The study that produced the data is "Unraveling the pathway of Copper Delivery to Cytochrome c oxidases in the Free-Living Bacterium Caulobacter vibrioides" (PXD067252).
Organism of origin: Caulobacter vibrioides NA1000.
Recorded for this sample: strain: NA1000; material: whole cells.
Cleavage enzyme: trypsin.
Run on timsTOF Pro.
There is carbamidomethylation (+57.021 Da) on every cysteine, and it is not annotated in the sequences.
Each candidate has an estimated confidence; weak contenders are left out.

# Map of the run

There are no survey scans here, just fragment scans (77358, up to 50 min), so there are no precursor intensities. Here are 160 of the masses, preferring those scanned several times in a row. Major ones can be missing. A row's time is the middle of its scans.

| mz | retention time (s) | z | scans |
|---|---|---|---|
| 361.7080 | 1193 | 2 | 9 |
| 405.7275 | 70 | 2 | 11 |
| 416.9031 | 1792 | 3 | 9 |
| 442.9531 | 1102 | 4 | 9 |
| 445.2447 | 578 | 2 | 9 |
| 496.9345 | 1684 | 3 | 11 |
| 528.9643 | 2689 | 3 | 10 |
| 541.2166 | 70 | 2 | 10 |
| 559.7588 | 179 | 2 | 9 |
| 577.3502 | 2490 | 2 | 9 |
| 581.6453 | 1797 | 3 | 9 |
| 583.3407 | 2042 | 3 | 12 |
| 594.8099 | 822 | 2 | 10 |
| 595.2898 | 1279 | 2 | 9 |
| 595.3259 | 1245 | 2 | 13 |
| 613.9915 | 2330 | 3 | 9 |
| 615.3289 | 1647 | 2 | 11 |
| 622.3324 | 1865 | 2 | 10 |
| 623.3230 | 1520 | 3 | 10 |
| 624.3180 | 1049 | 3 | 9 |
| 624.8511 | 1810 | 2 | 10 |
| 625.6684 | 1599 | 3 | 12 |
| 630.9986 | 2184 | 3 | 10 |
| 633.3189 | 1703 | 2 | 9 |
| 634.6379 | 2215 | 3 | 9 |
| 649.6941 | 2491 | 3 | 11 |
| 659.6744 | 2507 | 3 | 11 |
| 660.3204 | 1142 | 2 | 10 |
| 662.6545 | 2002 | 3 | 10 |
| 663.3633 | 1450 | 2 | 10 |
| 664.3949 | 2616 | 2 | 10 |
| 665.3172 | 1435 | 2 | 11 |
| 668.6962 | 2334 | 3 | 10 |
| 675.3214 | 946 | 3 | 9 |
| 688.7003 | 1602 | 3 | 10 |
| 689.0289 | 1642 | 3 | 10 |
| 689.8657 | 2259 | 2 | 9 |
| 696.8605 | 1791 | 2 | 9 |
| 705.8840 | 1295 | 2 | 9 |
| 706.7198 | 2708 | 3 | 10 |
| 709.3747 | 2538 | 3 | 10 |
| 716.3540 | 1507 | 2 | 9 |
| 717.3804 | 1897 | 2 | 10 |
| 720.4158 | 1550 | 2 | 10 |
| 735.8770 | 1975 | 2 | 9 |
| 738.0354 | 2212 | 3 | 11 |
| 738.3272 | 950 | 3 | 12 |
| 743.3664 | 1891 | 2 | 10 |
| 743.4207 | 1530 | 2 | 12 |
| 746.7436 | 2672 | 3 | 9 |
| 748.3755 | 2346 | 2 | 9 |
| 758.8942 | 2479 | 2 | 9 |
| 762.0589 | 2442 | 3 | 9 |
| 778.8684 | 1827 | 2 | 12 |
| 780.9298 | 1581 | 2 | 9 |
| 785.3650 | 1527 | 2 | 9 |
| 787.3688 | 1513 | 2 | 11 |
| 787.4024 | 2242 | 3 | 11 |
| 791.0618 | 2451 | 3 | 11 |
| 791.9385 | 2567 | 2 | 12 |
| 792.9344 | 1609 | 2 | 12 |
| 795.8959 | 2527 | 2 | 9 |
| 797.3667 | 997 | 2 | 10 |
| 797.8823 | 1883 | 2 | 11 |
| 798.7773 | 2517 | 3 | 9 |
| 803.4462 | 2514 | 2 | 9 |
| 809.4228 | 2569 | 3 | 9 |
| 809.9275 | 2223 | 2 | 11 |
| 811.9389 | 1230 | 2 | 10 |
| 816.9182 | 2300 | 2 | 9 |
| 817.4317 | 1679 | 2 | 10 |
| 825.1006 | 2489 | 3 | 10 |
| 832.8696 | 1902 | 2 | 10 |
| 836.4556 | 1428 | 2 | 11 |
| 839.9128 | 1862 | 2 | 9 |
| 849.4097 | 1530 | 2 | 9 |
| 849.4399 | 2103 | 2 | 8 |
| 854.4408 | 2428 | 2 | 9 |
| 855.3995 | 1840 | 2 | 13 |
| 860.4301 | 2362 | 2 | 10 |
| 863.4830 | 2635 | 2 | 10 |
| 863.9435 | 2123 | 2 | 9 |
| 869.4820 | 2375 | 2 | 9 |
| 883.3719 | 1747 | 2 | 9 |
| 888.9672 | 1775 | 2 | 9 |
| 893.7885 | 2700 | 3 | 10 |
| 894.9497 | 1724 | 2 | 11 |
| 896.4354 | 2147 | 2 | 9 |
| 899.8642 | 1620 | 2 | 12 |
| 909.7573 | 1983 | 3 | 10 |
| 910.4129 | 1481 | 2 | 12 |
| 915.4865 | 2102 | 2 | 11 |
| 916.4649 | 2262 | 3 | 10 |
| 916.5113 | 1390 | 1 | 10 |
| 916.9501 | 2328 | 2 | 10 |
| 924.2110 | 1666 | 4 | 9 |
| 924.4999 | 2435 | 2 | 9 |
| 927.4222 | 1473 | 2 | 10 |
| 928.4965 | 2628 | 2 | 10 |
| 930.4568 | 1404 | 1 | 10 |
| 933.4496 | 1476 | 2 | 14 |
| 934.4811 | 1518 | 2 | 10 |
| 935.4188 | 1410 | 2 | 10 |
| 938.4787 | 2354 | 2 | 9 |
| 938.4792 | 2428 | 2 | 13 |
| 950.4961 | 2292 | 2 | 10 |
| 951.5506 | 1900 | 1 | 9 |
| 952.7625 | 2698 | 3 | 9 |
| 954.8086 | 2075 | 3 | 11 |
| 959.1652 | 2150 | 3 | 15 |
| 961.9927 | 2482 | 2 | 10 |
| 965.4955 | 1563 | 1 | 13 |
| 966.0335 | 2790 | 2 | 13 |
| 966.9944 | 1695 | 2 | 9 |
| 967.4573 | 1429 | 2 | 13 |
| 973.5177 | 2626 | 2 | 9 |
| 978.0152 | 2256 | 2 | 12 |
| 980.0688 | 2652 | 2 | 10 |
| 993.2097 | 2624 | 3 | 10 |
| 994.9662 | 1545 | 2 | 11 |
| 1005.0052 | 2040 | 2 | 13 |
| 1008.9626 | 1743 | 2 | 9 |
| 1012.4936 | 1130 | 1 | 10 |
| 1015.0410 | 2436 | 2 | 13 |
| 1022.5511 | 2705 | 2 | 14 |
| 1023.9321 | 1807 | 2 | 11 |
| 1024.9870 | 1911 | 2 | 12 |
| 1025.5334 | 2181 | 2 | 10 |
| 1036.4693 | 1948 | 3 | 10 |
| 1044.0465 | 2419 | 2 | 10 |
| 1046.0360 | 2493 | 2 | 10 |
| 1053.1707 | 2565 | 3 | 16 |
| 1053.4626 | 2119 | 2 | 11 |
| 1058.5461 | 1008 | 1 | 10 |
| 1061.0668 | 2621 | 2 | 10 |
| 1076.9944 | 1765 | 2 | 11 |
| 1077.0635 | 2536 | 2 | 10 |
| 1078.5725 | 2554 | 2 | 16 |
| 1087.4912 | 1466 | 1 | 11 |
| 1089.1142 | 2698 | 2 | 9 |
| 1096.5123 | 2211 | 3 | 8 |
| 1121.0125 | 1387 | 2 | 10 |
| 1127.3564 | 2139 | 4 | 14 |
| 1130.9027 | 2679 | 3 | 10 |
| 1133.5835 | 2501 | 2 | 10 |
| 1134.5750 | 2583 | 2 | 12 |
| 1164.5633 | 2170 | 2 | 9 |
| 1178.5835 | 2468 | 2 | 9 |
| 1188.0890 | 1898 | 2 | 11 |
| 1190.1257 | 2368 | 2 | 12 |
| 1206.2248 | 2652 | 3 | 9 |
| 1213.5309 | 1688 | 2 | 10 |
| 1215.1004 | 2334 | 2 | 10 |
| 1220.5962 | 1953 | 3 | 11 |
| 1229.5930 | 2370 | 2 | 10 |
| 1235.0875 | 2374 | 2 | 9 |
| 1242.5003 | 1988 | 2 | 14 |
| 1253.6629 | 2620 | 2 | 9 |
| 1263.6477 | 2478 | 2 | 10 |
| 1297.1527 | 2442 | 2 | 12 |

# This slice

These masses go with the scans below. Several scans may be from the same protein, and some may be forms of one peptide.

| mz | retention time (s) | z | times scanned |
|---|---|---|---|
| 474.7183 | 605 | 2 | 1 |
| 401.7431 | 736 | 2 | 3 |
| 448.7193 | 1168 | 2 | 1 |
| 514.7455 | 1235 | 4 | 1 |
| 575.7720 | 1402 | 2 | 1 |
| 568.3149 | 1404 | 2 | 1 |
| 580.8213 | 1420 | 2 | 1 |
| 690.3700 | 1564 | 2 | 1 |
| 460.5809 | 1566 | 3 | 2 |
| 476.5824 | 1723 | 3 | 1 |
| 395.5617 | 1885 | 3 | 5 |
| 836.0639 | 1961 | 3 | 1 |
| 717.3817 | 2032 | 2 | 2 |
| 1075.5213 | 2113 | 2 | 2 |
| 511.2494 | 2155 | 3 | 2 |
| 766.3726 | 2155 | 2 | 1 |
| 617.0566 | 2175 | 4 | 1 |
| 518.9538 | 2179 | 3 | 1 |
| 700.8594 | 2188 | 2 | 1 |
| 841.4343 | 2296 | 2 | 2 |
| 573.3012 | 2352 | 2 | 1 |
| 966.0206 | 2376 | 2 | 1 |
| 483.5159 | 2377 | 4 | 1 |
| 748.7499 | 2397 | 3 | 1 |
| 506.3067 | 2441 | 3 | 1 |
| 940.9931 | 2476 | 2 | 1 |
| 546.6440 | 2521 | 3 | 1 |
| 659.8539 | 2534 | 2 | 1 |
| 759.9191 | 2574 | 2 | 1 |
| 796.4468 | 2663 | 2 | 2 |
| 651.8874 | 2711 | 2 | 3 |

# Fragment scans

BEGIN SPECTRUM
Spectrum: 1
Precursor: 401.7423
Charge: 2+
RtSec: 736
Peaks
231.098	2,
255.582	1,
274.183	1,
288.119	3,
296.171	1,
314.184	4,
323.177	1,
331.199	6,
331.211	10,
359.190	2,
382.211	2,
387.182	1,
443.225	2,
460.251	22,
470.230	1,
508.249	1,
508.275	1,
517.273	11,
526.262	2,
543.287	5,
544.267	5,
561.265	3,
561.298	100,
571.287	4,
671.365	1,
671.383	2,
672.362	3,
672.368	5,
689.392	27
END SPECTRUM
Annotation: 274.183 [y2]; 331.211 [y3]; 460.251 [y4]; 561.298 [y5]; 689.392 [y6]; 314.184 [y3-NH3]; 443.225 [y4-NH3]; 543.287 [y5-H2O]; 544.267 [y5-NH3]; 671.383 [y6-H2O]; 672.368 [y6-NH3]; 231.098 [int. TE]; 288.119 [int. TEG]; 359.190 [int. KTE]
Plausible peptides: {"LKTEGVR": "almost certain"}
Source protein: UDP-N-acetylglucosamine 4,6-dehydratase/UDP-D-quinovosamine 4-dehydrogenase (CCNA_03316, A0A0H3CEK5)

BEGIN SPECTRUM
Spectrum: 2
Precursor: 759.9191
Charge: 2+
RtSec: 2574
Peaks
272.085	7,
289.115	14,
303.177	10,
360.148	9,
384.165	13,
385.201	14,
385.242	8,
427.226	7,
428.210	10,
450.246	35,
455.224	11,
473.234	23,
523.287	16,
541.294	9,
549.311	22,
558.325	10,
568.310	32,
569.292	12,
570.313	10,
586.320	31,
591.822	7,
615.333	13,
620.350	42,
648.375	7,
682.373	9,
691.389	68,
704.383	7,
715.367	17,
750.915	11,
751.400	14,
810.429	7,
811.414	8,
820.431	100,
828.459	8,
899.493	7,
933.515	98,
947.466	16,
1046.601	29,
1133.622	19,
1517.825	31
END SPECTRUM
Annotation: 303.177 [y3]; 450.246 [y4]; 549.311 [y5]; 620.350 [y6]; 691.389 [y7]; 820.431 [y8]; 933.515 [y9]; 1046.601 [y10]; 1133.622 [y11]; 473.234 [b5]; 586.320 [b6]; 899.493 [b9]; 615.333 [y12-H2O²⁺]; 455.224 [b5-H2O]; 568.310 [b6-H2O]; 569.292 [b6-NH3]; 682.373 [b7-NH3]; 810.429 [b8-H2O]; 811.414 [b8-NH3]; 558.325 [a6]; 750.915 [parent-H2O²⁺]; 751.400 [parent-NH3²⁺]; 289.115 [int. SNS]
Plausible peptides: {"LASNSLLEAAVFGAR": "almost certain"}
Source protein: L-aspartate oxidase (nadB, Q9A4C3)

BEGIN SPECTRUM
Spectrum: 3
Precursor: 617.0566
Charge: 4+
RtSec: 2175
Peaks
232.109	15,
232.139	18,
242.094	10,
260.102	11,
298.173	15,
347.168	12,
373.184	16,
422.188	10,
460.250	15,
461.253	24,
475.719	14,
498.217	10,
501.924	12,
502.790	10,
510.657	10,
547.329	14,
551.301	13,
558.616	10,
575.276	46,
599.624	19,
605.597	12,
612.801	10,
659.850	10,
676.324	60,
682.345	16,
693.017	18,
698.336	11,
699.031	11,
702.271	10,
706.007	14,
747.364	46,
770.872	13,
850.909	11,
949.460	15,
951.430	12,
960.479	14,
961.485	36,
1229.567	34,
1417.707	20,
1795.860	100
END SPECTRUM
Annotation: 232.139 [y2]; 347.168 [y3]; 460.250 [y4]; 575.276 [y5]; 676.324 [y6]; 747.364 [y7]; 960.479 [y10]; 1795.860 [y17]; 698.336 [y20³⁺]; 260.102 [b2]; 373.184 [b3]; 242.094 [b2-H2O]; 551.301 [b5-H2O]; 850.909 [b16-H2O²⁺]; 232.109 [a2]; 612.801 [parent-NH3⁴⁺]; 298.173 [int. PVT]
Plausible peptides: {"QMIPVTPAVHYHMGGVATDLDGR": "highly likely"}
Source protein: L-aspartate oxidase (nadB, Q9A4C3)

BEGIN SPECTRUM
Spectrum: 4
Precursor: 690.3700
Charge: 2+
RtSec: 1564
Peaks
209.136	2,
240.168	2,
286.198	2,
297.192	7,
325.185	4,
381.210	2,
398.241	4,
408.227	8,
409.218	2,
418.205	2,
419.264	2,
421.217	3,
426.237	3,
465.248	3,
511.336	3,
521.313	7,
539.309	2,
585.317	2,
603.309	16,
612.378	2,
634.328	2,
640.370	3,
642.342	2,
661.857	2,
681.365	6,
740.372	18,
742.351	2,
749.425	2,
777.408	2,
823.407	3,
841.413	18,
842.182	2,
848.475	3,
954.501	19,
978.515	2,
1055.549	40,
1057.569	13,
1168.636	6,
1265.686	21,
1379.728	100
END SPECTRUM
Annotation: 603.309 [y5]; 740.372 [y6]; 841.413 [y7]; 421.217 [y7²⁺]; 954.501 [y8]; 1055.549 [y9]; 1168.636 [y10]; 1265.686 [y11]; 661.857 [y12²⁺]; 325.185 [b4]; 426.237 [b5]; 539.309 [b6]; 640.370 [b7]; 848.475 [b9]; 823.407 [y7-H2O]; 408.227 [b5-H2O]; 521.313 [b6-H2O]; 297.192 [a4]; 398.241 [a5]; 681.365 [parent-H2O²⁺]; 1379.728 [parent]
Plausible peptides: {"GGPITLTHAEVER": "almost certain"}
Source protein: UDP-N-acetylglucosamine 4,6-dehydratase/UDP-D-quinovosamine 4-dehydrogenase (CCNA_03316, A0A0H3CEK5)

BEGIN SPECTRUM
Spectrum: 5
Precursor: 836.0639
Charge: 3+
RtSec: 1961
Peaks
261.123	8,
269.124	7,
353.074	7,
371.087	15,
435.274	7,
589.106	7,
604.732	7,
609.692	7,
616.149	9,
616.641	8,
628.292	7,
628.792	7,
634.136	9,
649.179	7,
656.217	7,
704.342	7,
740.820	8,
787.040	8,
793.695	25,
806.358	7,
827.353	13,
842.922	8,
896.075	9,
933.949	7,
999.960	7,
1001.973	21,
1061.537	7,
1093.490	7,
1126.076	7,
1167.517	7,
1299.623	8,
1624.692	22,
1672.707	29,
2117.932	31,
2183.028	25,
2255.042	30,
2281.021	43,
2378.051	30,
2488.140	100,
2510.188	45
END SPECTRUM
Annotation: -
Plausible peptides: unassigned

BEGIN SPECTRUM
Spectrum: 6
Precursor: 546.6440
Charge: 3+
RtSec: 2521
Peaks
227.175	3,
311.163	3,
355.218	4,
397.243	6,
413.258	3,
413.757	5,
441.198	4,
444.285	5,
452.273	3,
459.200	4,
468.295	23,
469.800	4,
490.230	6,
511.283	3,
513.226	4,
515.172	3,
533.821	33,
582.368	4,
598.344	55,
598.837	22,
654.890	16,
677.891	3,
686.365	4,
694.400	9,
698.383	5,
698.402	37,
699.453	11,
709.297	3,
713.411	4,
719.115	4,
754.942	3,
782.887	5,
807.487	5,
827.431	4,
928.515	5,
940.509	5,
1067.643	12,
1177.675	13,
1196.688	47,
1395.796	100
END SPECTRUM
Annotation: 468.295 [y4]; 533.821 [y9²⁺]; 598.344 [y10²⁺]; 654.890 [y11²⁺]; 1395.796 [y12]; 698.402 [y12²⁺]; 754.942 [y13²⁺]; 694.400 [y6-NH3]; 807.487 [y7-NH3]; 1177.675 [y10-H2O]; 227.175 [int. LL]
Plausible peptides: {"EISIEELLSRPPVR": "highly likely"}
Source protein: UDP-N-acetylglucosamine 4,6-dehydratase/UDP-D-quinovosamine 4-dehydrogenase (CCNA_03316, A0A0H3CEK5)

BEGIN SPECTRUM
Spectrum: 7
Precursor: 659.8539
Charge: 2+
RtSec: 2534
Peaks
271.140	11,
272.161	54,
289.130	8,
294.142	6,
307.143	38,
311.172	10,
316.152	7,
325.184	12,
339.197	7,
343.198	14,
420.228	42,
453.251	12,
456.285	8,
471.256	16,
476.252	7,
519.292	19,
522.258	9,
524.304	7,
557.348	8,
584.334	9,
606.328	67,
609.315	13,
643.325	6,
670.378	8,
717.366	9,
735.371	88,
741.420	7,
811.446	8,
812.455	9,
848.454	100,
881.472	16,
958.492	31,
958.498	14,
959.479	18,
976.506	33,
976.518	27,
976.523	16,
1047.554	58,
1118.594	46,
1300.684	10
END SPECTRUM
Annotation: 307.143 [y2]; 420.228 [y3]; 519.292 [y4]; 606.328 [y5]; 735.371 [y6]; 848.454 [y7]; 976.518 [y8]; 1047.554 [y9]; 1118.594 [y10]; 272.161 [b3]; 343.198 [b4]; 471.256 [b5]; 717.366 [y6-H2O]; 958.498 [y8-H2O]; 959.479 [y8-NH3]; 325.184 [b4-H2O]; 453.251 [b5-H2O]; 881.472 [b9-H2O]; 271.140 [int. AAQ]; 316.152 [int. ESV]
Plausible peptides: {"SLAAQLESVLCK": "almost certain"}
Source protein: PaaI-family thioesterase-like protein (CCNA_03564, A0A0H3CFA2)

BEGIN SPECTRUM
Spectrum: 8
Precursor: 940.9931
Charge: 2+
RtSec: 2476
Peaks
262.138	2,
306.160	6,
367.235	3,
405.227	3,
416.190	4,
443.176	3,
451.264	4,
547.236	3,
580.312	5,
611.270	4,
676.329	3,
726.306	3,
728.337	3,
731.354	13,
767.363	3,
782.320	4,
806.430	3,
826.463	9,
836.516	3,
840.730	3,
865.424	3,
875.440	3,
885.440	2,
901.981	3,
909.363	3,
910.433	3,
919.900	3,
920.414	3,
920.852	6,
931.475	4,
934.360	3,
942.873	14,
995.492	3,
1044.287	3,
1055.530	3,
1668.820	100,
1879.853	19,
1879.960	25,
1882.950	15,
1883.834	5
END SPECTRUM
Annotation: 306.160 [y2]; 405.227 [y3]; 731.354 [y7]; 1055.530 [y10]; 1668.820 [y16]; 367.235 [b4]; 875.440 [y17-H2O²⁺]
Plausible peptides: {"IVPGLSCVNPLGGPDVMR": "highly likely"}
Source protein: 2-dehydro-3-deoxygalactonokinase (CCNA_00826, A0A0H3C6M3)

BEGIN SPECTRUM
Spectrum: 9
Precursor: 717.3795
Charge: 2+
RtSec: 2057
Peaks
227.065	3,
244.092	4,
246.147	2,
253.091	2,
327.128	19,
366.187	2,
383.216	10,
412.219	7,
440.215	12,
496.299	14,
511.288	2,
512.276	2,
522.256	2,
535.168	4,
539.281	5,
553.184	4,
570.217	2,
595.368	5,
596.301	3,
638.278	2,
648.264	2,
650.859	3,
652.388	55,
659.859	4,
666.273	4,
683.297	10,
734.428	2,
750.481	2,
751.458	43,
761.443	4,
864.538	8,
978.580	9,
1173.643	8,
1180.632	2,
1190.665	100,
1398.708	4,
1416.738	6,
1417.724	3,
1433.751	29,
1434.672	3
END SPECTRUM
Annotation: 383.216 [y3]; 496.299 [y4]; 595.368 [y5]; 652.388 [y6]; 751.458 [y7]; 864.538 [y8]; 978.580 [y9]; 1190.665 [y11]; 659.859 [y12²⁺]; 244.092 [b2]; 570.217 [b5]; 683.297 [b6]; 366.187 [y3-NH3]; 734.428 [y7-NH3]; 1173.643 [y11-NH3]; 650.859 [y12-H2O²⁺]; 227.065 [b2-NH3]; 553.184 [b5-NH3]; 666.273 [b6-NH3]; 1433.751 [parent]; 327.128 [int. PDN]; 440.215 [int. PDNI]; 539.281 [int. PDNIV]; 596.301 [int. PDNIVG]
Plausible peptides: {"DQPDNIVGVLHAR": "almost certain"}
Source protein: Magnesium and cobalt efflux protein corB (CCNA_03112, A0A0H3CDZ1)

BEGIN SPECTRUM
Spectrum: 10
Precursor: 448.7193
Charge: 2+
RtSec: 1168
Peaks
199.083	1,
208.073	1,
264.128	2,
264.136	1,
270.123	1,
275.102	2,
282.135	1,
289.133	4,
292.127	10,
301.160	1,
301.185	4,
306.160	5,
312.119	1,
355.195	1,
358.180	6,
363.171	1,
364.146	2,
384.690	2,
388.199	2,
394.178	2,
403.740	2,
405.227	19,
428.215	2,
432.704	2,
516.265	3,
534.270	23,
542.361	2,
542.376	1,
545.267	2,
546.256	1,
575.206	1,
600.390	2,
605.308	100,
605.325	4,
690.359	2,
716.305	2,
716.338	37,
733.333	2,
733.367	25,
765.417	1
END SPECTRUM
Annotation: 306.160 [y2]; 405.227 [y3]; 534.270 [y4]; 605.308 [y5]; 733.367 [y6]; 292.127 [b2]; 289.133 [y2-NH3]; 388.199 [y3-NH3]; 516.265 [y4-H2O]; 716.338 [y6-NH3]; 358.180 [y6-H2O²⁺]; 275.102 [b2-NH3]; 264.136 [a2]; 428.215 [int. QAEV]
Plausible peptides: {"YQAEVMR": "almost certain"}
Source protein: Peptidyl-tRNA hydrolase (pth, B8GZU8)

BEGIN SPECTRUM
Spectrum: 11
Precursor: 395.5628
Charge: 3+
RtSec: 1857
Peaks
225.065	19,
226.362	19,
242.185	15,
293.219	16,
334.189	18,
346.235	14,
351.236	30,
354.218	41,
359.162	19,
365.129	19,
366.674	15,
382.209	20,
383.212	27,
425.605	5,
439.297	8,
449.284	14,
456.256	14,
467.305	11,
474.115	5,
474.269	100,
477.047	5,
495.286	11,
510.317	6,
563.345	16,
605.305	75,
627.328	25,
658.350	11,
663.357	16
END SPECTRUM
Annotation: 474.269 [y4]; 605.305 [y5]; 242.185 [b2]; 467.305 [b5]; 456.256 [b9²⁺]; 449.284 [b5-H2O]; 563.345 [b6-NH3]
Plausible peptides: {"LKAPGIMEAVR": "highly likely"}
Source protein: UDP-N-acetylglucosamine 4,6-dehydratase/UDP-D-quinovosamine 4-dehydrogenase (CCNA_03316, A0A0H3CEK5)

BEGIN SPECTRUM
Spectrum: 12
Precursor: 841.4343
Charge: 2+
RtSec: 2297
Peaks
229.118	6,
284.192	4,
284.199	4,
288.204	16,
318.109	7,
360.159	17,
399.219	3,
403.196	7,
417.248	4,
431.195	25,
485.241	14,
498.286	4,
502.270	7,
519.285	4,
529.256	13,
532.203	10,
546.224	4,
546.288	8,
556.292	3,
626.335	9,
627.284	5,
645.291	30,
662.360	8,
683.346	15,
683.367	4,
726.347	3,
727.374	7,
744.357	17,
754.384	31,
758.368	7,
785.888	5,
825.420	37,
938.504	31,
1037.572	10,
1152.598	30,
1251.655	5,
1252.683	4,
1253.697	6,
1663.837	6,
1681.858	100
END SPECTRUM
Annotation: 288.204 [y2]; 417.248 [y3]; 546.288 [y4]; 683.346 [y5]; 754.384 [y6]; 825.420 [y7]; 938.504 [y8]; 1037.572 [y9]; 519.285 [y9²⁺]; 1152.598 [y10]; 626.335 [y11²⁺]; 727.374 [y13²⁺]; 229.118 [b2]; 360.159 [b3]; 431.195 [b4]; 645.291 [b6]; 744.357 [b7]; 529.256 [y4-NH3]; 627.284 [b6-H2O]; 726.347 [b7-H2O]; 1681.858 [parent]; 318.109 [int. DMA]
Plausible peptides: {"LDMAVDVLAAHEEIR": "almost certain"}
Source protein: Magnesium and cobalt efflux protein corB (CCNA_03112, A0A0H3CDZ1)

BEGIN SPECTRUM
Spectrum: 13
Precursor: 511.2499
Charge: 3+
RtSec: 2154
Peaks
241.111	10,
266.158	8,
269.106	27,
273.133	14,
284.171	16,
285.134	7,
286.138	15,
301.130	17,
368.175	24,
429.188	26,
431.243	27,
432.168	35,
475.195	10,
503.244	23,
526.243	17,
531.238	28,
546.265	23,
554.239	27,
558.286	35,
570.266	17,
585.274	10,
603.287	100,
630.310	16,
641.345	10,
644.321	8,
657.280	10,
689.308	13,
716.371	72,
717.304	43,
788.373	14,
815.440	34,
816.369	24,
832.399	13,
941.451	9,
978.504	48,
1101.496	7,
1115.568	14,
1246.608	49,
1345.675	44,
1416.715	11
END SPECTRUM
Annotation: 284.171 [y2]; 431.243 [y3]; 546.265 [y4]; 603.287 [y5]; 716.371 [y6]; 815.440 [y7]; 978.504 [y8]; 1115.568 [y9]; 558.286 [y9²⁺]; 1246.608 [y10]; 1345.675 [y11]; 1416.715 [y12]; 286.138 [b3]; 554.239 [b5]; 717.304 [b6]; 816.369 [b7]; 1101.496 [b10]; 585.274 [y5-H2O]; 526.243 [a5]; 689.308 [a6]; 788.373 [a7]; 241.111 [int. MH-CO]; 269.106 [int. MH]; 273.133 [int. HY-CO]; 285.134 [int. FH]; 301.130 [int. HY]; 368.175 [int. VMH]; 432.168 [int. MHY]; 531.238 [int. VMHY]
Plausible peptides: {"DAVMHYVLGDFHK": "almost certain"}
Source protein: Peptidyl-tRNA hydrolase (pth, B8GZU8)

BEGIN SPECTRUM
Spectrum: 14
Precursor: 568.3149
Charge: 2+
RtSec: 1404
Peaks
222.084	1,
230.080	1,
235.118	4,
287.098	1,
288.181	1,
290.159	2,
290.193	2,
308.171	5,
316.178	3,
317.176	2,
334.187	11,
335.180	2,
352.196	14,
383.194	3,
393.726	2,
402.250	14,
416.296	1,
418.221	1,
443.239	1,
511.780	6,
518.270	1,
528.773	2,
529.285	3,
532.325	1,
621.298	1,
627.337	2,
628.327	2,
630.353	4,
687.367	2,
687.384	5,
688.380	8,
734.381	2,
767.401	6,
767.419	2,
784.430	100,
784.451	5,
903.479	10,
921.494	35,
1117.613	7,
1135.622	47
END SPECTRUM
Annotation: 402.250 [y4]; 630.353 [y6]; 687.384 [y7]; 784.430 [y8]; 921.494 [y9]; 511.780 [y10²⁺]; 352.196 [b3]; 734.381 [b7]; 767.401 [y8-NH3]; 903.479 [y9-H2O]; 334.187 [b3-H2O]; 1135.622 [parent]; 230.080 [int. DGG]; 235.118 [int. HP]; 383.194 [int. PGID]
Plausible peptides: {"LTHPGIDGGLR": "almost certain"}
Source protein: UDP-N-acetylglucosamine 4,6-dehydratase/UDP-D-quinovosamine 4-dehydrogenase (CCNA_03316, A0A0H3CEK5)

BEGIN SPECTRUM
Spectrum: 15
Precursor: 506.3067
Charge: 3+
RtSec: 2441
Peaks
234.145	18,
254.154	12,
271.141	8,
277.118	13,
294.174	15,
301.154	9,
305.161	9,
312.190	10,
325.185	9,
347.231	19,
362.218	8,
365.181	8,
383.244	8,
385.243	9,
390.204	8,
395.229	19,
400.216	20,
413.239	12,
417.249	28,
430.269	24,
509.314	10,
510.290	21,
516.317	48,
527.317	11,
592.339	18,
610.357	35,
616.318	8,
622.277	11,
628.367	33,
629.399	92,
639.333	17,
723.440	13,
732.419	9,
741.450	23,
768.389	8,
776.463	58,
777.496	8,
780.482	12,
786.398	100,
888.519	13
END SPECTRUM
Annotation: 417.249 [y4]; 516.317 [y5]; 629.399 [y6]; 776.463 [y7]; 527.317 [b5]; 628.367 [b6]; 741.450 [b7]; 888.519 [b8]; 400.216 [y4-NH3]; 509.314 [b5-H2O]; 510.290 [b5-NH3]; 610.357 [b6-H2O]; 723.440 [b7-H2O]; 362.218 [b7-H2O²⁺]; 271.141 [int. VNG]; 312.190 [int. TPL]; 413.239 [int. TPLT]
Plausible peptides: {"SKTPLTIFLVNGVK": "highly likely"}
Source protein: RNA-binding protein Hfq (hfq, B8GW92)

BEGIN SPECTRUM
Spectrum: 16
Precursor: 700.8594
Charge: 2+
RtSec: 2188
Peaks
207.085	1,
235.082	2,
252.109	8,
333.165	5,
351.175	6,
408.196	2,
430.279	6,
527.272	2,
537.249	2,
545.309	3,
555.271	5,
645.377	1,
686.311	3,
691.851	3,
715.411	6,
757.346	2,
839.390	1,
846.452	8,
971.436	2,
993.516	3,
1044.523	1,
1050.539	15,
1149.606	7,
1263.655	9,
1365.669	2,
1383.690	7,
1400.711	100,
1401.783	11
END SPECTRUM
Annotation: 430.279 [y4]; 545.309 [y5]; 715.411 [y7]; 846.452 [y8]; 993.516 [y9]; 1050.539 [y10]; 1149.606 [y11]; 1263.655 [y12]; 252.109 [b2]; 351.175 [b3]; 408.196 [b4]; 555.271 [b5]; 686.311 [b6]; 757.346 [b7]; 971.436 [b9]; 235.082 [b2-NH3]; 333.165 [b3-H2O]; 537.249 [b5-H2O]; 839.390 [b8-NH3]; 527.272 [a5]; 691.851 [parent-H2O²⁺]; 1400.711 [parent]
Plausible peptides: {"HNVGFMAVDALAR": "almost certain"}
Source protein: Peptidyl-tRNA hydrolase (pth, B8GZU8)

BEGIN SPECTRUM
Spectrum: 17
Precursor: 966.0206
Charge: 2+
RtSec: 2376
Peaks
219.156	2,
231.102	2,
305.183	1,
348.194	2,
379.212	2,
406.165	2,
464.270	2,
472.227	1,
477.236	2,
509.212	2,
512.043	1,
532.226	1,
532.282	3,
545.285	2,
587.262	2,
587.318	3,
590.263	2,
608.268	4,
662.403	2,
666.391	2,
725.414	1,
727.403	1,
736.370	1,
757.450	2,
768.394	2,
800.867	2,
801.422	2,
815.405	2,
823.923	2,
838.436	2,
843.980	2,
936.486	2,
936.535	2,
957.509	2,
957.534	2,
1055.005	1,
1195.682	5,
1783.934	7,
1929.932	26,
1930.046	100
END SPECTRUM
Annotation: 757.450 [y7]; 1195.682 [y11]; 662.403 [y12²⁺]; 348.194 [b3]; 477.236 [b4]; 608.268 [b5]; 736.370 [b6]; 590.263 [b5-H2O]; 815.405 [b7-H2O]; 957.509 [parent-NH3²⁺]
Plausible peptides: {"VFTEMKPDIIFHAAALK": "highly likely"}
Source protein: UDP-N-acetylglucosamine 4,6-dehydratase/UDP-D-quinovosamine 4-dehydrogenase (CCNA_03316, A0A0H3CEK5)

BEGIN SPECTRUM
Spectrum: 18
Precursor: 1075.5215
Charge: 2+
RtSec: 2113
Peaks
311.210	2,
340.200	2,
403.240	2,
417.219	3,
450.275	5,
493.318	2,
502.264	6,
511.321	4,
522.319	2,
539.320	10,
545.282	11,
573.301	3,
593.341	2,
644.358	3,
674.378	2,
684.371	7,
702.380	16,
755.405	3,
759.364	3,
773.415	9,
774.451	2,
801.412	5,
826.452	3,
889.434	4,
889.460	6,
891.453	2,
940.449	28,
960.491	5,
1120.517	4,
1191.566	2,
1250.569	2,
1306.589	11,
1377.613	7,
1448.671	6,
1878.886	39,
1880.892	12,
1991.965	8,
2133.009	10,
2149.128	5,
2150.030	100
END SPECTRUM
Annotation: 417.219 [y4]; 545.282 [y5]; 644.358 [y6]; 889.460 [y9]; 960.491 [y10]; 1120.517 [y11]; 1306.589 [y13]; 1377.613 [y14]; 1448.671 [y15]; 1878.886 [y19]; 1991.965 [y20]; 539.320 [b6]; 702.380 [b7]; 773.415 [b8]; 684.371 [b7-H2O]; 755.405 [b8-H2O]; 826.452 [b9-H2O]; 2150.030 [parent]; 502.264 [int. PGLYA]; 573.301 [int. PGLYAA]
Plausible peptides: {"ASLPGLYAAGECASTGVQGANR": "almost certain"}
Source protein: L-aspartate oxidase (nadB, Q9A4C3)

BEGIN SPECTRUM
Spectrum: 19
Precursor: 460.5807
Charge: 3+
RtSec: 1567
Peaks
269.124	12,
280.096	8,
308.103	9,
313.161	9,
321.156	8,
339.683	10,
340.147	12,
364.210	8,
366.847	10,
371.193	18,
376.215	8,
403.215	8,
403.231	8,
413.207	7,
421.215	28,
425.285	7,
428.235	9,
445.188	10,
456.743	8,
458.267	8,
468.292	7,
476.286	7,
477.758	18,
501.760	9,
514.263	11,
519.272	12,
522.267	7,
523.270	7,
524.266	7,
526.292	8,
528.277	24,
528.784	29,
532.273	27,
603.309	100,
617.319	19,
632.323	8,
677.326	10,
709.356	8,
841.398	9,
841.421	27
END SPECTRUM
Same neutral mass as scan 4, in a different charge state and at about the same time. Recurring here: that scan's y5, y7 and y7²⁺.
Annotation: 403.231 [y3]; 532.273 [y4]; 603.309 [y5]; 841.421 [y7]; 421.215 [y7²⁺]; 477.758 [y8²⁺]; 528.277 [y9²⁺]; 514.263 [y4-H2O]; 519.272 [y9-H2O²⁺]; 528.784 [y9²⁺ isotope]
Plausible peptides: {"GGPITLTHAEVER": "almost certain"}
Source protein: UDP-N-acetylglucosamine 4,6-dehydratase/UDP-D-quinovosamine 4-dehydrogenase (CCNA_03316, A0A0H3CEK5)

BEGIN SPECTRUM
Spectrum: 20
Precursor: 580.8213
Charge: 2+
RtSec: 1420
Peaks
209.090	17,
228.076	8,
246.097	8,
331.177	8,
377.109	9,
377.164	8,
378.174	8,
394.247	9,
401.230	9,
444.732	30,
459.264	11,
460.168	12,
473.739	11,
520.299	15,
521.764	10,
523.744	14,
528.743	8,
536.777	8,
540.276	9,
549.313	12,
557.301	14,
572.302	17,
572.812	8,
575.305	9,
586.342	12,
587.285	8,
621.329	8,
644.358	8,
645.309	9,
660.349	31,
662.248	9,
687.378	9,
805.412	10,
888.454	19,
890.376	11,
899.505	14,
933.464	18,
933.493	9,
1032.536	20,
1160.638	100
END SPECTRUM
Annotation: 377.164 [y3]; 575.305 [y5]; 805.412 [y7]; 933.464 [y9]; 1032.536 [y10]; 586.342 [b6]; 899.505 [b9]; 557.301 [y5-H2O]; 572.302 [parent-NH3²⁺]; 1160.638 [parent]
Plausible peptides: {"KVGAMVVVDDK": "almost certain"}
Source protein: CBS domain containing protein (CCNA_02709, A0A0H3CBA0)

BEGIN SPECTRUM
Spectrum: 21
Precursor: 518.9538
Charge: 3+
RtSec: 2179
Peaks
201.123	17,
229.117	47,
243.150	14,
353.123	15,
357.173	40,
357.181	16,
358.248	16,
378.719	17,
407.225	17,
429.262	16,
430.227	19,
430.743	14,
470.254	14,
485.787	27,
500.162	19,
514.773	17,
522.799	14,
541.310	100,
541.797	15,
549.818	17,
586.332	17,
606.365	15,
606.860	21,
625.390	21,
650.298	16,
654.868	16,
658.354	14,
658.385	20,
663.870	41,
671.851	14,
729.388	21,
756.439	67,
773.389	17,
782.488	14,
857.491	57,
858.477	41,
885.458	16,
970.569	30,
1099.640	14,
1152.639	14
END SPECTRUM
Annotation: 430.227 [y4]; 586.332 [y5]; 756.439 [y7]; 378.719 [y7²⁺]; 857.491 [y8]; 970.569 [y9]; 485.787 [y9²⁺]; 549.818 [y10²⁺]; 606.365 [y11²⁺]; 663.870 [y12²⁺]; 229.117 [b2]; 541.310 [y10-NH3²⁺]; 654.868 [y12-H2O²⁺]; 201.123 [a2]
Plausible peptides: {"DIDIQITGLRPGEK": "almost certain"}
Source protein: UDP-N-acetylglucosamine 4,6-dehydratase/UDP-D-quinovosamine 4-dehydrogenase (CCNA_03316, A0A0H3CEK5)

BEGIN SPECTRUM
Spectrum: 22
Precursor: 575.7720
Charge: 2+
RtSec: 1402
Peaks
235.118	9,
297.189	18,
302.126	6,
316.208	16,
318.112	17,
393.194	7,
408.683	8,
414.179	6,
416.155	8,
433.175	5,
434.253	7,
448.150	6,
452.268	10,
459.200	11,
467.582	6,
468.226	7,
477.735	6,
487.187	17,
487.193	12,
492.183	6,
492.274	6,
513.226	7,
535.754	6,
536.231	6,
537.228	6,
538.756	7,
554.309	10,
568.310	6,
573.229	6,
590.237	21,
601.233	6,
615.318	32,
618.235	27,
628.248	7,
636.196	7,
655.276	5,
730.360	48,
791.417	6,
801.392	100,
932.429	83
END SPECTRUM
Annotation: 452.268 [y4]; 615.318 [y5]; 730.360 [y6]; 801.392 [y7]; 932.429 [y8]; 434.253 [y4-H2O]; 235.118 [int. HP]; 318.112 [int. MAD]; 416.155 [int. DYH]; 487.193 [int. ADYH]
Plausible peptides: {"AFMADYHPAK": "almost certain"}
Source protein: L-aspartate oxidase (nadB, Q9A4C3)

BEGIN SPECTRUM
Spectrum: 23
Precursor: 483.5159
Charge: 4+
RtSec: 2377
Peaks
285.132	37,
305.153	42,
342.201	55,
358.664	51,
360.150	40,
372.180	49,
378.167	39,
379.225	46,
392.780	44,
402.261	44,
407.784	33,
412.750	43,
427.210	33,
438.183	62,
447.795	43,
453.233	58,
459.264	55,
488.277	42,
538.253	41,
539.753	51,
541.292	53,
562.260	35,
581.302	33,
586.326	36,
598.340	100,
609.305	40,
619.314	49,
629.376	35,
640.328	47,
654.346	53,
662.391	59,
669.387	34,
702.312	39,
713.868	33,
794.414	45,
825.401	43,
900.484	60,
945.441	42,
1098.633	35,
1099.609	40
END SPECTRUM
Annotation: 379.225 [y7²⁺]; 1098.633 [y10]; 598.340 [y11²⁺]; 662.391 [y12²⁺]
Plausible peptides: {"VFTEMKPDIIFHAAALK": "highly likely"}
Source protein: UDP-N-acetylglucosamine 4,6-dehydratase/UDP-D-quinovosamine 4-dehydrogenase (CCNA_03316, A0A0H3CEK5)

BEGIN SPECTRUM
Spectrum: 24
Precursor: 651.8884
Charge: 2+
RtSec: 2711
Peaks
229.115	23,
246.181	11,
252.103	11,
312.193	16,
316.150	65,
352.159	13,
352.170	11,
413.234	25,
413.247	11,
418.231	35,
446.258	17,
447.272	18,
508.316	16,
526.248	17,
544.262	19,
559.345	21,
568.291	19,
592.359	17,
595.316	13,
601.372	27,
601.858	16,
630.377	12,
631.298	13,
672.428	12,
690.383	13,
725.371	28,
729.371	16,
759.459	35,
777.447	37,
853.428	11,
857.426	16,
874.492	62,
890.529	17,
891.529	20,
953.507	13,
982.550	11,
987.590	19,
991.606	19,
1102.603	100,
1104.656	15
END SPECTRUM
Annotation: 246.181 [y2]; 418.231 [y4]; 630.377 [y6]; 777.447 [y7]; 890.529 [y8]; 1104.656 [y10]; 601.372 [y11²⁺]; 312.193 [b3]; 413.234 [b4]; 592.359 [y11-H2O²⁺]; 508.316 [b5-H2O]; 982.550 [b9-H2O]
Plausible peptides: {"TPLTIFLVN(deam)GVK": "highly likely"}
Source protein: RNA-binding protein Hfq (hfq, B8GW92)

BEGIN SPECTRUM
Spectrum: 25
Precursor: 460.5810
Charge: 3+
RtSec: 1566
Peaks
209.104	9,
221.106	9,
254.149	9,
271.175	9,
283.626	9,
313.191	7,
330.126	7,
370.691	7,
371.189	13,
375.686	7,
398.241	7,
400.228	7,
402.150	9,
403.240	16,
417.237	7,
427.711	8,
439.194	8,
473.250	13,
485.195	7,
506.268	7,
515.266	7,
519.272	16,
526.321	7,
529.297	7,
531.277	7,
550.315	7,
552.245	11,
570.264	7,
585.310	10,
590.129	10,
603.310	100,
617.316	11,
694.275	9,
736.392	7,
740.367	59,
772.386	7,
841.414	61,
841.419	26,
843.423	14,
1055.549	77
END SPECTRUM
Same neutral mass as scan 4, in a different charge state and at about the same time. Shared peaks include scan 4's y5, y6, y7 and y9.
Annotation: 603.310 [y5]; 740.367 [y6]; 370.691 [y6²⁺]; 841.414 [y7]; 1055.549 [y9]; 519.272 [y9-H2O²⁺]; 209.104 [int. HA]; 439.194 [int. THAE]; 526.321 [int. PITLT]
Plausible peptides: {"GGPITLTHAEVER": "highly likely"}
Source protein: UDP-N-acetylglucosamine 4,6-dehydratase/UDP-D-quinovosamine 4-dehydrogenase (CCNA_03316, A0A0H3CEK5)

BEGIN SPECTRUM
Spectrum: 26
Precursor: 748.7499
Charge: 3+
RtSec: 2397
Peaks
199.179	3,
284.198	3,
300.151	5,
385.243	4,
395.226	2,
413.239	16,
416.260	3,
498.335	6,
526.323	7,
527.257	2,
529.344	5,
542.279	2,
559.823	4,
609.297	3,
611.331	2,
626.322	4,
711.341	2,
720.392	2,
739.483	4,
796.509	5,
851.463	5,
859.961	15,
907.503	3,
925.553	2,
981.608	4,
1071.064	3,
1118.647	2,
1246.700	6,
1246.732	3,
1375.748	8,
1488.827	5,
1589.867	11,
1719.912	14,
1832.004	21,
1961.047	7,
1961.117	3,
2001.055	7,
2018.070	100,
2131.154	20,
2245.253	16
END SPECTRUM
Annotation: 416.260 [y4]; 529.344 [y5]; 739.483 [y7]; 796.509 [y8]; 1118.647 [y11]; 559.823 [y11²⁺]; 1246.700 [y13]; 1375.748 [y14]; 1488.827 [y15]; 1589.867 [y16]; 859.961 [y17²⁺]; 1832.004 [y18]; 1961.047 [y19]; 2018.070 [y20]; 2131.154 [y21]; 284.198 [b3]; 413.239 [b4]; 526.323 [b5]; 907.503 [y18-H2O²⁺]; 2001.055 [y20-NH3]; 395.226 [b4-H2O]; 199.179 [a2]; 385.243 [a4]
Plausible peptides: {"LLGEIETLEAGHGQGPILVAAR": "almost certain"}
Source protein: L-aspartate oxidase (nadB, Q9A4C3)

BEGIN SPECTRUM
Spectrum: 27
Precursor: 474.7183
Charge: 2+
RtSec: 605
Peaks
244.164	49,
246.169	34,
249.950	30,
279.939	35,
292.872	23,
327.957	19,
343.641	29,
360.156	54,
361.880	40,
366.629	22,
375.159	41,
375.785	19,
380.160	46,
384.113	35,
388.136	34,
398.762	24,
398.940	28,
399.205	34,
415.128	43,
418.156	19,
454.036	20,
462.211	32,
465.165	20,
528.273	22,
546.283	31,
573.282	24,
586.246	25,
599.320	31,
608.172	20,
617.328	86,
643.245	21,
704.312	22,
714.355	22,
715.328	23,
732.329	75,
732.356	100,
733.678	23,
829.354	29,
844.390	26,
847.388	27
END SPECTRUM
Annotation: 244.164 [y2]; 546.283 [y5]; 617.328 [y6]; 732.356 [y7]; 847.388 [y8]; 528.273 [y5-H2O]; 599.320 [y6-H2O]; 714.355 [y7-H2O]; 715.328 [y7-NH3]; 829.354 [y8-H2O]
Plausible peptides: {"TDN(deam)ASNTPK": "almost certain"}
Source protein: Argininosuccinate lyase (argH, A0A0H3CBQ4)

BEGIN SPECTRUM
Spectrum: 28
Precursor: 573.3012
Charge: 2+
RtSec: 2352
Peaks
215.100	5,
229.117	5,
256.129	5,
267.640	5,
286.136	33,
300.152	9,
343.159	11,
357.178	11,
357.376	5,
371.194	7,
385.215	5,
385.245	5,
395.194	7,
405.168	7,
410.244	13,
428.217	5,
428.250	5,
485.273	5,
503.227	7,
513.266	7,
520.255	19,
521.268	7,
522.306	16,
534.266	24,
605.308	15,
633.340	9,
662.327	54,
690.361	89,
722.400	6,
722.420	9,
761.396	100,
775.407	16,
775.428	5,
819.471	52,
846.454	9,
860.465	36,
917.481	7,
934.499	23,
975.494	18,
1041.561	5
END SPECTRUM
Annotation: 534.266 [y4]; 605.308 [y5]; 662.327 [y6]; 775.407 [y7]; 846.454 [y8]; 917.481 [y9]; 229.117 [b2]; 300.152 [b3]; 371.194 [b4]
Plausible peptides: {"DLAALGAPFDR": "almost certain"}
Source protein: L-aspartate oxidase (nadB, Q9A4C3)

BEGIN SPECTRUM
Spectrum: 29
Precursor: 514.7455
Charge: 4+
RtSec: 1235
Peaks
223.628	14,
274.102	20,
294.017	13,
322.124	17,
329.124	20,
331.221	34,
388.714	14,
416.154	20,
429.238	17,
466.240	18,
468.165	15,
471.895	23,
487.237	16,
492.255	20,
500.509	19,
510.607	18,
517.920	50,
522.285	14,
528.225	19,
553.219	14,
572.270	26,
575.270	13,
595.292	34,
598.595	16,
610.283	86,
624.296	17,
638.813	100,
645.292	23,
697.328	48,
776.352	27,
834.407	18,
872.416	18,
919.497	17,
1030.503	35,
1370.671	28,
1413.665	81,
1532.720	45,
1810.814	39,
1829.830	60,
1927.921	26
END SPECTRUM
Annotation: 331.221 [y2]; 223.628 [y3²⁺]; 595.292 [y10²⁺]; 638.813 [y11²⁺]; 1413.665 [y12]; 471.895 [y12³⁺]; 610.283 [y15³⁺]; 1927.921 [y16]; 645.292 [y5-NH3]; 872.416 [y7-H2O]; 1532.720 [y13-H2O]; 1810.814 [y15-H2O]; 624.296 [b12-H2O²⁺]; 274.102 [int. SEG]; 416.154 [int. DYH]; 553.219 [int. DYHH]
Plausible peptides: {"GAVDYHHSEGLVETDDRR": "highly likely"}
Source protein: Magnesium and cobalt efflux protein corB (CCNA_03112, A0A0H3CDZ1)

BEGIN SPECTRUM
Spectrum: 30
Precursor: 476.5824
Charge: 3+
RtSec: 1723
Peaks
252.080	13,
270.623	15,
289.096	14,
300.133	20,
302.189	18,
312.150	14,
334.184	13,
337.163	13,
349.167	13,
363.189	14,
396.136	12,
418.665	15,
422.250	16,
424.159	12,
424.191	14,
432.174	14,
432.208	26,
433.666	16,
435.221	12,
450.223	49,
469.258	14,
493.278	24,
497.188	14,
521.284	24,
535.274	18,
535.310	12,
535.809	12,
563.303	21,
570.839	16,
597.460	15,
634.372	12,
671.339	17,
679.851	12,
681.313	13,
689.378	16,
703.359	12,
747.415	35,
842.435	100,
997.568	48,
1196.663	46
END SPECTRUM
Annotation: 363.189 [y3]; 450.223 [y4]; 563.303 [y5]; 747.415 [y7]; 997.568 [y9]; 1196.663 [y12]; 289.096 [b3]; 681.313 [b7]; 432.208 [y4-H2O]; 422.250 [y8-NH3²⁺]; 337.163 [int. GAAH]
Plausible peptides: {"ACGAAHLALISTDK": "almost certain"}
Source protein: UDP-N-acetylglucosamine 4,6-dehydratase/UDP-D-quinovosamine 4-dehydrogenase (CCNA_03316, A0A0H3CEK5)

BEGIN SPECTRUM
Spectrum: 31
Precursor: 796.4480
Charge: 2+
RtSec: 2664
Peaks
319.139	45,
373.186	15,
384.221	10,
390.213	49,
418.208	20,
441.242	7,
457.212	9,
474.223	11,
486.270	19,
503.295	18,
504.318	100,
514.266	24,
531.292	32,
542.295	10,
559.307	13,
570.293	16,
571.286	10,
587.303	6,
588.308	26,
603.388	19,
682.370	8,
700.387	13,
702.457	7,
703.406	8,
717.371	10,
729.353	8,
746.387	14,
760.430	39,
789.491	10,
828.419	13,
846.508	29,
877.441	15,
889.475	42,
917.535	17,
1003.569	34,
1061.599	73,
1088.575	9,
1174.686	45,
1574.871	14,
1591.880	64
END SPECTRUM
Annotation: 504.318 [y4]; 603.388 [y5]; 702.457 [y6]; 789.491 [y7]; 846.508 [y8]; 917.535 [y9]; 1061.599 [y11]; 1174.686 [y12]; 319.139 [b3]; 418.208 [b4]; 531.292 [b5]; 588.308 [b6]; 746.387 [b8]; 1088.575 [b12]; 514.266 [b5-NH3]; 571.286 [b6-NH3]; 729.353 [b8-NH3]; 390.213 [a4]; 503.295 [a5]; 1591.880 [parent]; 384.221 [int. GNVL]
Plausible peptides: {"FGNVLGSAGSVVPIFK": "almost certain"}
Source protein: UDP-N-acetylglucosamine 4,6-dehydratase/UDP-D-quinovosamine 4-dehydrogenase (CCNA_03316, A0A0H3CEK5)
Further peaks fit a co-eluting peptide: SALSDLLEGGGTVLTR (2+), giving 474.223 [b5]; 587.303 [b6]; 700.387 [b7]; 703.406 [y7]; 760.430 [y8]; 889.475 [y9]

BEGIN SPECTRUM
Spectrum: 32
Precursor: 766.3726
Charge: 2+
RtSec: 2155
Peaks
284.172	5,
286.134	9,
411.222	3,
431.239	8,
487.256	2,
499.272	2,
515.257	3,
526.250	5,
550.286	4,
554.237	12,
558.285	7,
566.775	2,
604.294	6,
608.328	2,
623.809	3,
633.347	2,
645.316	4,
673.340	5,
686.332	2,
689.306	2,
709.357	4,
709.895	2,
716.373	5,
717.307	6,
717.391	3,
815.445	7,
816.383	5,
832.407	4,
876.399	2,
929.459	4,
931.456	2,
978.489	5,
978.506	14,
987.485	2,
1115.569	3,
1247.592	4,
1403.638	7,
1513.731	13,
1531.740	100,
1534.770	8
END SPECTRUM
Same neutral mass as scan 13, in a different charge state and at about the same time. Recurring here: that scan's b7, y2, y3, y6, y7, y8, y9 and y9²⁺.
Annotation: 284.172 [y2]; 431.239 [y3]; 716.373 [y6]; 815.445 [y7]; 978.506 [y8]; 1115.569 [y9]; 558.285 [y9²⁺]; 623.809 [y10²⁺]; 673.340 [y11²⁺]; 554.237 [b5]; 717.307 [b6]; 816.383 [b7]; 929.459 [b8]; 689.306 [a6]; 1531.740 [parent]
Plausible peptides: {"DAVMHYVLGDFHK": "almost certain"}
Source protein: Peptidyl-tRNA hydrolase (pth, B8GZU8)

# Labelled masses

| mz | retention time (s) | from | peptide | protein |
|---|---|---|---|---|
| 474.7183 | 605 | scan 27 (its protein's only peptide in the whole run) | TDN(deam)ASNTPK | argH (rests on one peptide) |
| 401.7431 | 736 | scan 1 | LKTEGVR | UDP-N-acetylglucosamine 4,6-dehydratase/UDP-D-quinovosamine 4-dehydrogenase (A0A0H3CEK5) |
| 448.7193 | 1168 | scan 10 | YQAEVMR | pth |
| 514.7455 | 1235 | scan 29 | GAVDYHHSEGLVETDDRR | Magnesium and cobalt efflux protein corB (A0A0H3CDZ1) |
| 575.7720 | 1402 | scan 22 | AFMADYHPAK | nadB |
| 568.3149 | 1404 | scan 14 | LTHPGIDGGLR | UDP-N-acetylglucosamine 4,6-dehydratase/UDP-D-quinovosamine 4-dehydrogenase (A0A0H3CEK5) |
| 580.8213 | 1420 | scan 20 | KVGAMVVVDDK | CBS domain containing protein (A0A0H3CBA0) |
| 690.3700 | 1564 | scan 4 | GGPITLTHAEVER | UDP-N-acetylglucosamine 4,6-dehydratase/UDP-D-quinovosamine 4-dehydrogenase (A0A0H3CEK5) |
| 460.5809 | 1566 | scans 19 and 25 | GGPITLTHAEVER | UDP-N-acetylglucosamine 4,6-dehydratase/UDP-D-quinovosamine 4-dehydrogenase (A0A0H3CEK5) |
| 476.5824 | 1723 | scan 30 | ACGAAHLALISTDK | UDP-N-acetylglucosamine 4,6-dehydratase/UDP-D-quinovosamine 4-dehydrogenase (A0A0H3CEK5) |
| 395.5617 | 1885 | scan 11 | LKAPGIMEAVR | UDP-N-acetylglucosamine 4,6-dehydratase/UDP-D-quinovosamine 4-dehydrogenase (A0A0H3CEK5) |
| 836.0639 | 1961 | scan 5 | no label | - |
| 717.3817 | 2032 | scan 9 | DQPDNIVGVLHAR | Magnesium and cobalt efflux protein corB (A0A0H3CDZ1) |
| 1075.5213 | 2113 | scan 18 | ASLPGLYAAGECASTGVQGANR | nadB |
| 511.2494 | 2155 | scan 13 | DAVMHYVLGDFHK | pth |
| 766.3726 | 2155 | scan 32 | DAVMHYVLGDFHK | pth |
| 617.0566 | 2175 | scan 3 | QMIPVTPAVHYHMGGVATDLDGR | nadB |
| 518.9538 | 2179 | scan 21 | DIDIQITGLRPGEK | UDP-N-acetylglucosamine 4,6-dehydratase/UDP-D-quinovosamine 4-dehydrogenase (A0A0H3CEK5) |
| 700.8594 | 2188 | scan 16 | HNVGFMAVDALAR | pth |
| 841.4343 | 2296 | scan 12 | LDMAVDVLAAHEEIR | Magnesium and cobalt efflux protein corB (A0A0H3CDZ1) |
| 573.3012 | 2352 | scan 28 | DLAALGAPFDR | nadB |
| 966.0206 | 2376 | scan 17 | VFTEMKPDIIFHAAALK | UDP-N-acetylglucosamine 4,6-dehydratase/UDP-D-quinovosamine 4-dehydrogenase (A0A0H3CEK5) |
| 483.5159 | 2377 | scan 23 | VFTEMKPDIIFHAAALK | UDP-N-acetylglucosamine 4,6-dehydratase/UDP-D-quinovosamine 4-dehydrogenase (A0A0H3CEK5) |
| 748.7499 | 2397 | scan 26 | LLGEIETLEAGHGQGPILVAAR | nadB |
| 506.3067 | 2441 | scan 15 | SKTPLTIFLVNGVK | hfq |
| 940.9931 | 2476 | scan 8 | IVPGLSCVNPLGGPDVMR | 2-dehydro-3-deoxygalactonokinase (A0A0H3C6M3) |
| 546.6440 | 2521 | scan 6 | EISIEELLSRPPVR | UDP-N-acetylglucosamine 4,6-dehydratase/UDP-D-quinovosamine 4-dehydrogenase (A0A0H3CEK5) |
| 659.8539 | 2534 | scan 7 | SLAAQLESVLCK | PaaI-family thioesterase-like protein (A0A0H3CFA2) |
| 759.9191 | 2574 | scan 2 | LASNSLLEAAVFGAR | nadB |
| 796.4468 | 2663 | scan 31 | FGNVLGSAGSVVPIFK | UDP-N-acetylglucosamine 4,6-dehydratase/UDP-D-quinovosamine 4-dehydrogenase (A0A0H3CEK5) |
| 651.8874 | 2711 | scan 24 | TPLTIFLVN(deam)GVK | hfq |

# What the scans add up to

- Scans 1, 4, 6, 11, 14, 17, 19, 21, 23, 25, 30 and 31: 9 peptides of UDP-N-acetylglucosamine 4,6-dehydratase/UDP-D-quinovosamine 4-dehydrogenase (CCNA_03316, A0A0H3CEK5). These scans cover residues 87-97, 232-238, 259-272, 354-370, 399-412, 447-462, 468-480, 538-551 and 565-575 of its 627 residues.
- Scans 2, 3, 18, 22, 26 and 28: 6 peptides of L-aspartate oxidase (nadB, Q9A4C3). These scans cover residues 99-109, 268-277, 332-391 and 443-464 of its 511 residues.
- Scans 9, 12 and 29: 3 peptides of Magnesium and cobalt efflux protein corB (CCNA_03112, A0A0H3CDZ1). These scans cover residues 161-193 and 245-257 of its 428 residues.
- Scans 10, 13, 16 and 32: 3 peptides of Peptidyl-tRNA hydrolase (pth, B8GZU8). These scans cover residues 19-31, 143-155 and 183-189 of its 205 residues.
- Scans 15 and 24: 2 peptides of RNA-binding protein Hfq (hfq, B8GW92). These scans cover residues 20-33 of its 82 residues.